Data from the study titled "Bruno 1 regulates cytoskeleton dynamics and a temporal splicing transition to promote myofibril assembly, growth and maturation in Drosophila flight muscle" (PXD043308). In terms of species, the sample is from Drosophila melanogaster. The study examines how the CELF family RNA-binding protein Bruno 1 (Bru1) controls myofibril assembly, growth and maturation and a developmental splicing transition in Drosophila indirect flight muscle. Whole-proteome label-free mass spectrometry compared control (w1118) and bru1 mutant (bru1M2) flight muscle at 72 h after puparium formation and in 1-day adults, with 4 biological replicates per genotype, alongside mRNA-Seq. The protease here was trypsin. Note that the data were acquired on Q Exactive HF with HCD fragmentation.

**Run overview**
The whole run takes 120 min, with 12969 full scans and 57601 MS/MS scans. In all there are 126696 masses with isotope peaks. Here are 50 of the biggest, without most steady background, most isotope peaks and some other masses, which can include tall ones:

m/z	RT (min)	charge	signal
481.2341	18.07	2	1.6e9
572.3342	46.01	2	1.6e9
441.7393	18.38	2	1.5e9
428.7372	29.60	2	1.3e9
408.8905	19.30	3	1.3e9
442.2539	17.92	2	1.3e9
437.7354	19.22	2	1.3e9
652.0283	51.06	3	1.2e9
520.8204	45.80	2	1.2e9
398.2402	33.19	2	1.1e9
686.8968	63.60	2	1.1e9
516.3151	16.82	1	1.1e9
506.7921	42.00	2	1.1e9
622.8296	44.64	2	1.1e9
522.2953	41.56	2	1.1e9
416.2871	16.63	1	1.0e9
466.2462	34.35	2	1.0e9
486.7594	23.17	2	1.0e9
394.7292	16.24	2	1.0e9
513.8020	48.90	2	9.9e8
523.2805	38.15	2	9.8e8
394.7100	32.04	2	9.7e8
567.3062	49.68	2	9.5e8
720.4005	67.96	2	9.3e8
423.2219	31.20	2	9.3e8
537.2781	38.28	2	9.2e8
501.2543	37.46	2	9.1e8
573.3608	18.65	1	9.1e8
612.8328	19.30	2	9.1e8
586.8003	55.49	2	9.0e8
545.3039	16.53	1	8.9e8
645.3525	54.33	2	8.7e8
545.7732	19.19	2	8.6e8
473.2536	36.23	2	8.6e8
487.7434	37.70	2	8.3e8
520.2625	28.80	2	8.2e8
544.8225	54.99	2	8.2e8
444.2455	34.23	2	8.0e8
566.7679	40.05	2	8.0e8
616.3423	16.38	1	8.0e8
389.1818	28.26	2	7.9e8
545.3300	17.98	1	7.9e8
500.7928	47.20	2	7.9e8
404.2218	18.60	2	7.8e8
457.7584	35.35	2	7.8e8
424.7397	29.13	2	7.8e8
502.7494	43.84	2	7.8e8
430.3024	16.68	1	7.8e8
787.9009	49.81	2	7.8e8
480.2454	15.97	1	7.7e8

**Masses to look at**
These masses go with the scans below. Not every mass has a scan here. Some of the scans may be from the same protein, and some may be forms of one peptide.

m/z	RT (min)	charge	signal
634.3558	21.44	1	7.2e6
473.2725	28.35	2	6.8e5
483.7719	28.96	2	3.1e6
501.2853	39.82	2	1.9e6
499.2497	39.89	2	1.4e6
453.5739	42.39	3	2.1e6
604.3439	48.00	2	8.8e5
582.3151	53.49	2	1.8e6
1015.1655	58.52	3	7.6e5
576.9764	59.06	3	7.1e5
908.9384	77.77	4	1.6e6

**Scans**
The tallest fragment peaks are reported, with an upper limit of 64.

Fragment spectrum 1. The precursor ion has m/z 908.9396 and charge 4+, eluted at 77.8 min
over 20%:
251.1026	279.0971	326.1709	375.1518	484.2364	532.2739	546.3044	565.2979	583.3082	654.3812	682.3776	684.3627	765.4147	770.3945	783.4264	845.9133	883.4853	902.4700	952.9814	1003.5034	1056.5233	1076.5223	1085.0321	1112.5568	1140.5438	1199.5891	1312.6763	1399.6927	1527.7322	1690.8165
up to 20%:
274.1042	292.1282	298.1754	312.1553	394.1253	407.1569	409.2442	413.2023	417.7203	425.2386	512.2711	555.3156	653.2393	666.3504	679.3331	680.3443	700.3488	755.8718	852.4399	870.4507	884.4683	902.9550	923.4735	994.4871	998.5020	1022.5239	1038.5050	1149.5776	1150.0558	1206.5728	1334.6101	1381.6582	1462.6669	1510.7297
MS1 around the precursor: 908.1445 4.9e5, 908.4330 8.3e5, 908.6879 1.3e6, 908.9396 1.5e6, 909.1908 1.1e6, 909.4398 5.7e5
Putative peptide: VPDLSAVTSADYDQYTTLYQSLSNDISHHYVK picked at isotope +2, very likely
Labelled peaks: b11 1056.5233 | b6 583.3082 | y17 2+ 1003.5034 | b7 682.3776 | y10 1199.5891 | y12 1399.6927 | y14 2+ 845.9133 | y16 2+ 952.9814 | y18 2+ 1085.0321 | y6 770.3945 | internal PDL 326.1709 | internal DY 279.0971 | y11 1312.6763 | y14 1690.8165 | internal DY-CO 251.1026 | y4 546.3044 | y9 1112.5568 | b8-H2O 765.4147 | internal PDLSA 484.2364 | y19-NH3 2+ 1140.5438 | y7 883.4853 | y18-NH3 2+ 1076.5223 | internal TSAD 375.1518 | b8 783.4264 | b6-H2O 565.2979 | a7 654.3812 | y13-NH3 1510.7297 | internal QY 292.1282 | internal SAD 274.1042 | y20 2+ 1206.5728 | y3 409.2442 | b13 1334.6101 | internal DYD 394.1253 | b9-H2O 852.4399 | b10-H2O 923.4735 | y8 998.5020 | y17-H2O 2+ 994.4871 | y13-NH3 2+ 755.8718 | internal PDLS 413.2023 | b5 512.2711 | b14 1462.6669 | a6 555.3156 | b4 425.2386 | internal YDQ 407.1569 | b9 870.4507 | y12 2+ 700.3488 | b11-H2O 1038.5050 | b3 312.1553

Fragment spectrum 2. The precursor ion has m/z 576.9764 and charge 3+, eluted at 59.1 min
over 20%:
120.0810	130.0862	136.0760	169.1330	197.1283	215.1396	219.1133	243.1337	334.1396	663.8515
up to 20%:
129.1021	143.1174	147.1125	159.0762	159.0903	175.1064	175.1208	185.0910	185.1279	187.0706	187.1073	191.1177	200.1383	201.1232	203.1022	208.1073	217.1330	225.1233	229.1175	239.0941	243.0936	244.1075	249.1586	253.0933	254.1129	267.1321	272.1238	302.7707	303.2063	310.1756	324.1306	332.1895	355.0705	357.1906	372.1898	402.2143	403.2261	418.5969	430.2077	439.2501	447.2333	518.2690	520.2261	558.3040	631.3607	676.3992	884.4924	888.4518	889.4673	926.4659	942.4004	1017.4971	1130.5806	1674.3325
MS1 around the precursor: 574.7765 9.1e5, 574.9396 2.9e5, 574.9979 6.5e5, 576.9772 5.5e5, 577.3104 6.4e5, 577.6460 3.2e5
Putative peptide: TTSLPVLEEQLAHYK, near certain
Labelled peaks: y1-NH3 130.0862 | Y immonium 136.0760 | y11 2+ 663.8515 | y1-H2O 129.1021 | y9 1130.5806 | y1 147.1125 | y8 1017.4971 | a2 175.1064 | b2-H2O 185.0910 | y3 447.2333 | b2 203.1022 | y3-NH3 430.2077 | b3-H2O 272.1238 | y4 518.2690 | y2 310.1756 | y7 888.4518 | y5 631.3607

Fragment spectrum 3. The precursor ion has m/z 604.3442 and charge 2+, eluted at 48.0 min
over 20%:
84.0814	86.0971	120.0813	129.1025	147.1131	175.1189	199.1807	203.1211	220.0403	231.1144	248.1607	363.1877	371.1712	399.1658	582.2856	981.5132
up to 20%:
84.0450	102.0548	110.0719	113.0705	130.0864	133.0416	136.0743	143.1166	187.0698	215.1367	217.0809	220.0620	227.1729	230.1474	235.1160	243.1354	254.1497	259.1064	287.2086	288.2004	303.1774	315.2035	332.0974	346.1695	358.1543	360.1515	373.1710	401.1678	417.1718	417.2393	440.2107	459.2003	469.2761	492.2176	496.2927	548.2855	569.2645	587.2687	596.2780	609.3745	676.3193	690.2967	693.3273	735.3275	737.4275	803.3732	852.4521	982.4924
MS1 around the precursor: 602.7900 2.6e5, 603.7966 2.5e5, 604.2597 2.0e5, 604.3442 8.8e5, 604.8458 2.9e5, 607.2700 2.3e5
Putative peptide: LIEDQLAHLR, near certain
Labelled peaks: L/I immonium 86.0971 | a2 199.1807 | b5-NH3 582.2856 | y8 981.5132 | y1 175.1189 | H immonium 110.0719 | b2 227.1729 | y2 288.2004 | y7 852.4521 | y6 737.4275 | y5 609.3745 | internal IED 358.1543 | y4 496.2927 | E immonium 102.0548

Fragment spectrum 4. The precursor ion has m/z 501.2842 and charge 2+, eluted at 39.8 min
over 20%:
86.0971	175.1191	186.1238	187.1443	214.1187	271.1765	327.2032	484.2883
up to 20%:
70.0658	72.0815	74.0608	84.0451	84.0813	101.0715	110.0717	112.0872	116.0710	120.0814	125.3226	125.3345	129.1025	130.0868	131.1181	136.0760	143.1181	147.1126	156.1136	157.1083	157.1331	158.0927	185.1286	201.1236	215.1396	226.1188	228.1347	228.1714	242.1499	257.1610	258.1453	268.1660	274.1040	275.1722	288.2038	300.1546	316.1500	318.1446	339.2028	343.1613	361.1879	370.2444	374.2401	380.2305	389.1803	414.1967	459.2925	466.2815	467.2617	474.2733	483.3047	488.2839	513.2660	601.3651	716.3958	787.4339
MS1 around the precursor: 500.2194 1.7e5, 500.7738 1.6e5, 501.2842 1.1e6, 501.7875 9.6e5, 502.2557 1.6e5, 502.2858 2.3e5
Putative peptide: TLADINVQK, near certain
Labelled peaks: a2 187.1443 | L/I immonium 86.0971 | internal INV 327.2032 | y7 787.4339 | b2 215.1396 | Q immonium 101.0715 | y2 275.1722 | y5 601.3651 | V immonium 72.0815 | y1 147.1126 | y1-H2O 129.1025 | y2-NH3 258.1453 | y6 716.3958 | a1 74.0608 | internal ADIN 414.1967 | y2-H2O 257.1610 | y4 488.2839 | K-NH3 immonium 84.0813 | y3 374.2401 | Q-NH3 immonium 84.0451 | y1-NH3 130.0868 | internal DIN 343.1613 | internal LAD 300.1546 | b3-H2O 268.1660

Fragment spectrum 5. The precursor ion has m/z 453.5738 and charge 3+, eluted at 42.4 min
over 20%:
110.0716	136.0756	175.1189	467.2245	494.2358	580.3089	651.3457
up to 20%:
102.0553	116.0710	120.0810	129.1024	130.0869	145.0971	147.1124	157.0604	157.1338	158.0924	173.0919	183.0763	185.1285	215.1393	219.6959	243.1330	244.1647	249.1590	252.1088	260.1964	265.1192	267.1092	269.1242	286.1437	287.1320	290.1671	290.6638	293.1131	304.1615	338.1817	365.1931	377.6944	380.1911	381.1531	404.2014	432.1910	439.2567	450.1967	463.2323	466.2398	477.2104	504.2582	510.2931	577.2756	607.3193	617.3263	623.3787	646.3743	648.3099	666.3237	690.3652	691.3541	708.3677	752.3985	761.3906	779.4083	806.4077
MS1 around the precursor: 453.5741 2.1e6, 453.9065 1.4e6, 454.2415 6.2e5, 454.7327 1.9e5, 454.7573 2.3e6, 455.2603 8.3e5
Putative peptide: INHEITAIYER, near certain
Labelled peaks: y3 467.2245 | y1 175.1189 | y4 580.3089 | Y immonium 136.0756 | y5 651.3457 | b4 494.2358 | H immonium 110.0716 | y2 304.1615 | b3 365.1931 | internal NH 252.1088 | internal AI-CO 157.1338 | b7 779.4083 | y6 752.3985 | internal NHE 381.1531 | y3-NH3 450.1967 | b7-H2O 761.3906 | E immonium 102.0553 | internal TA-CO 145.0971 | internal IT 215.1393 | internal HE 267.1092 | a4 466.2398 | b5 607.3193 | internal YE 293.1131 | y2-NH3 287.1320 | b4-NH3 477.2104 | internal TA 173.0919 | internal YE-CO 265.1192 | internal EI 243.1330 | b6 708.3677 | internal HEI 380.1911 | y1-NH3 158.0924 | internal AI 185.1285

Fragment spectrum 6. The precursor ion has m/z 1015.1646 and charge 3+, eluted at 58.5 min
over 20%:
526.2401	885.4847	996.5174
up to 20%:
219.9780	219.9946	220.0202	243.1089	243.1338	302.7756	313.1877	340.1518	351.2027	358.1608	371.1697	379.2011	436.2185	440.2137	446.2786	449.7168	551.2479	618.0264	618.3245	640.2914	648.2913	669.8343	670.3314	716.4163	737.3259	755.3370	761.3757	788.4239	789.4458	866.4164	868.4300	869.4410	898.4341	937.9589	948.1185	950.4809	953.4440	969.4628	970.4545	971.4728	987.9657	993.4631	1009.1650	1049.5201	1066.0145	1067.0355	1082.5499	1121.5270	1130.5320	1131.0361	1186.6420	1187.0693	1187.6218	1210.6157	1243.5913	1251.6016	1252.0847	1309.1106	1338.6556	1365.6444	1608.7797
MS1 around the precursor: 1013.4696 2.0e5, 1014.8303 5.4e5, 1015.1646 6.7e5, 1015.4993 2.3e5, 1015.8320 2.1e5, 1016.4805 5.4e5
Putative peptide: LAQLDELEQQHEAAQQQLAHLC(+57.02)QNAR picked at isotope +1, near certain
Labelled peaks: b3 313.1877 | y7 898.4341 | y8 969.4628 | y22 2+ 1309.1106 | y6 761.3757 | y16 2+ 937.9589 | y5 648.2913 | y9 1082.5499 | y19 2+ 13C 1131.0361 | y15 2+ 869.4410 | y19 2+ 1130.5320 | y21 2+ 1251.6016 | y23 2+ 1365.6444 | y20 2+ 1187.0693 | y10 1210.6157 | y14 1608.7797 | y18 2+ 1066.0145 | b6 670.3314 | y17-NH3 2+ 993.4631 | y11 1338.6556 | p-NH3 3+ 1009.1650 | y19-H2O 2+ 1121.5270 | y11 2+ 669.8343 | internal LDE-H2O 340.1518 | y7 2+ 449.7168 | internal LDE 358.1608

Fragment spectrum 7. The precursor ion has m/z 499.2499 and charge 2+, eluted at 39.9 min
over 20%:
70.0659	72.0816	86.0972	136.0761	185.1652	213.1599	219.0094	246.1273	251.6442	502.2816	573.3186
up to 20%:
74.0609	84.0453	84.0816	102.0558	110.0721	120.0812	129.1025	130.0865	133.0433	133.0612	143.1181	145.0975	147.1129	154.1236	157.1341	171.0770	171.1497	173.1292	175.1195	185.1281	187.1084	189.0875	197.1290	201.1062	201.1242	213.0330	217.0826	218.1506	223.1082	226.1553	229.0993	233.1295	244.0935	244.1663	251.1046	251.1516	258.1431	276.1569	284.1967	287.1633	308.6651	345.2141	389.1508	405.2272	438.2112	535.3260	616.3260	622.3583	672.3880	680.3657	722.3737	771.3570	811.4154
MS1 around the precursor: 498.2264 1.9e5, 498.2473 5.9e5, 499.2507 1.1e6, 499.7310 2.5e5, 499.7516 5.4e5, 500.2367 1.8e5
Putative peptide: TDTGLSFEK, very likely
Labelled peaks: L/I immonium 86.0972 | y1 147.1129 | y1-H2O 129.1025 | F immonium 120.0812 | K-NH3 immonium 84.0816 | E-H2O immonium 84.0453 | E immonium 102.0558 | y1-NH3 130.0865 | a1 74.0609 | b2 217.0826 | a2 189.0875 | y2 276.1569 | y6 680.3657 | y2-H2O 258.1431

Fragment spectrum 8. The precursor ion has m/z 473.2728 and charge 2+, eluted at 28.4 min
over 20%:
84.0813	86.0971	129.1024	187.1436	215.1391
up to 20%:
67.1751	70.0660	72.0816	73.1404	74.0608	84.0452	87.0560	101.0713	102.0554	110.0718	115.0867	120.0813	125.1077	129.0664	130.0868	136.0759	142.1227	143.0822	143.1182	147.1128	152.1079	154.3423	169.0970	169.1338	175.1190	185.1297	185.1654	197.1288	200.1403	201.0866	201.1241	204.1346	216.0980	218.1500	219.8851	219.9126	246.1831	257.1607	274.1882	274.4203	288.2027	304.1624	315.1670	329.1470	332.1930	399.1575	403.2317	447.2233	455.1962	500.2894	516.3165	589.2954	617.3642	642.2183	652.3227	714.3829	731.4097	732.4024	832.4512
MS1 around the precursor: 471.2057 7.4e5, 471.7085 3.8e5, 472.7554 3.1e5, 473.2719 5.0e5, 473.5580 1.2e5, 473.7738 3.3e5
Putative peptide: LTNTLANAK, near certain
Labelled peaks: L/I immonium 86.0971 | a2 187.1436 | K-NH3 immonium 84.0813 | b2 215.1391 | y1-H2O 129.1024 | y1 147.1128 | y4 403.2317 | y7 731.4097 | y6 617.3642 | y1-NH3 130.0868 | y3 332.1930 | y3-NH3 315.1670 | b2-H2O 197.1288 | y5 516.3165 | N immonium 87.0560 | internal TN 216.0980 | T immonium 74.0608 | y8 832.4512 | internal LA 185.1297 | y2 218.1500 | y7-NH3 714.3829 | y2-H2O 200.1403 | y2-NH3 201.1241

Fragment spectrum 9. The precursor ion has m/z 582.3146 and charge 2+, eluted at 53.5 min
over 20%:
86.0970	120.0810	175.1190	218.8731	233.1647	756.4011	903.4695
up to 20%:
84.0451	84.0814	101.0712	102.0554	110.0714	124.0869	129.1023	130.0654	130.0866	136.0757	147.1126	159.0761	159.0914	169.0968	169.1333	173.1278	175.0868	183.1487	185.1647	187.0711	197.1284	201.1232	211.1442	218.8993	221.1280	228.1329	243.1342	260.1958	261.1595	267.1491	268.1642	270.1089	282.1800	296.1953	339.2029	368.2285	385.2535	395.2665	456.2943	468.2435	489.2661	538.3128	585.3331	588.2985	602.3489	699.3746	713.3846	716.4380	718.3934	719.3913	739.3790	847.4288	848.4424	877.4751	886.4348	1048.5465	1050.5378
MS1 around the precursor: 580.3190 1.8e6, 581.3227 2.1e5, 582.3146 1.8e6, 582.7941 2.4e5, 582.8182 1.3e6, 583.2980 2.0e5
Putative peptide: IFFGNEAPIR, near certain
Labelled peaks: L/I immonium 86.0970 | F immonium 120.0810 | y8 903.4695 | a2 233.1647 | y7 756.4011 | y1 175.1190 | y4 456.2943 | b2 261.1595 | y3 385.2535 | y9 1050.5378 | internal PI-CO 183.1487 | y6 699.3746 | y5 585.3331 | y3-NH3 368.2285 | internal PI 211.1442 | E immonium 102.0554 | internal AP 169.0968 | internal API 282.1800 | E-H2O immonium 84.0451 | y8-NH3 886.4348 | y7-NH3 739.3790

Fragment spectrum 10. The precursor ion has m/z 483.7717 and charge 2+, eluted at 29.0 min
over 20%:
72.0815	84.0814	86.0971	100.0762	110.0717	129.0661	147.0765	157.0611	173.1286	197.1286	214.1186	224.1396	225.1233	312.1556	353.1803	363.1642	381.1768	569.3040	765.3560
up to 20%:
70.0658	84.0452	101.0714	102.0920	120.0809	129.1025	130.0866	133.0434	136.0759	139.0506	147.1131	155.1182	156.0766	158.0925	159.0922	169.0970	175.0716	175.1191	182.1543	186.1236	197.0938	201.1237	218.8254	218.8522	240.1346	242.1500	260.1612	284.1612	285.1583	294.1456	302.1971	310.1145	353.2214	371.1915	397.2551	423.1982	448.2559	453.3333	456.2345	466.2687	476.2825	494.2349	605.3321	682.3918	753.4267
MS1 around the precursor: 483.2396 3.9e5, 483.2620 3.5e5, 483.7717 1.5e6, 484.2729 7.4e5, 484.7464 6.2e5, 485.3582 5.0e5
Putative peptide: VNALGDHIK, near certain
Labelled peaks: L/I immonium 86.0971 | V immonium 72.0815 | b2 214.1186 | H immonium 110.0717 | K-NH3 immonium 84.0814 | y5 569.3040 | y1-H2O 129.1025 | y6 682.3918 | y7 753.4267 | b3 285.1583 | b2-NH3 197.0938 | y1 147.1131 | internal GDH 310.1145 | a2 186.1236 | y3 397.2551 | internal ALG 242.1500 | y1-NH3 130.0866 | internal LGDH 423.1982

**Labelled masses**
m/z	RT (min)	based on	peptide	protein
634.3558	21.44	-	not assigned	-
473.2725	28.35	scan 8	LTNTLANAK	Msp300
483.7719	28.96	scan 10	VNALGDHIK	Msp300
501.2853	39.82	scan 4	TLADINVQK	Msp300
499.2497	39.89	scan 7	TDTGLSFEK	Msp300
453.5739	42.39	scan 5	INHEITAIYER	Msp300
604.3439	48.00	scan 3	LIEDQLAHLR	Msp300
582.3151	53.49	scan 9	IFFGNEAPIR	Msp300
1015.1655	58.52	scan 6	LAQLDELEQQHEAAQQQLAHLC(+57.02)QNAR picked at isotope +1	Msp300
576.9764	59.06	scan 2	TTSLPVLEEQLAHYK	Msp300
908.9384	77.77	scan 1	VPDLSAVTSADYDQYTTLYQSLSNDISHHYVK picked at isotope +2	Msp300

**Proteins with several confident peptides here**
- Scans 1, 2, 3, 4, 5, 6, 7, 8, 9 and 10: 10 peptides of Muscle-specific protein 300 kDa (Msp300, M9MRD1). These scans cover residues 7172-7186, 7243-7251, 7333-7342, 7600-7609, 7646-7654, 8028-8038, 8240-8248, 10176-10201, 10366-10397 and 10505-10513 of its 12345 residues.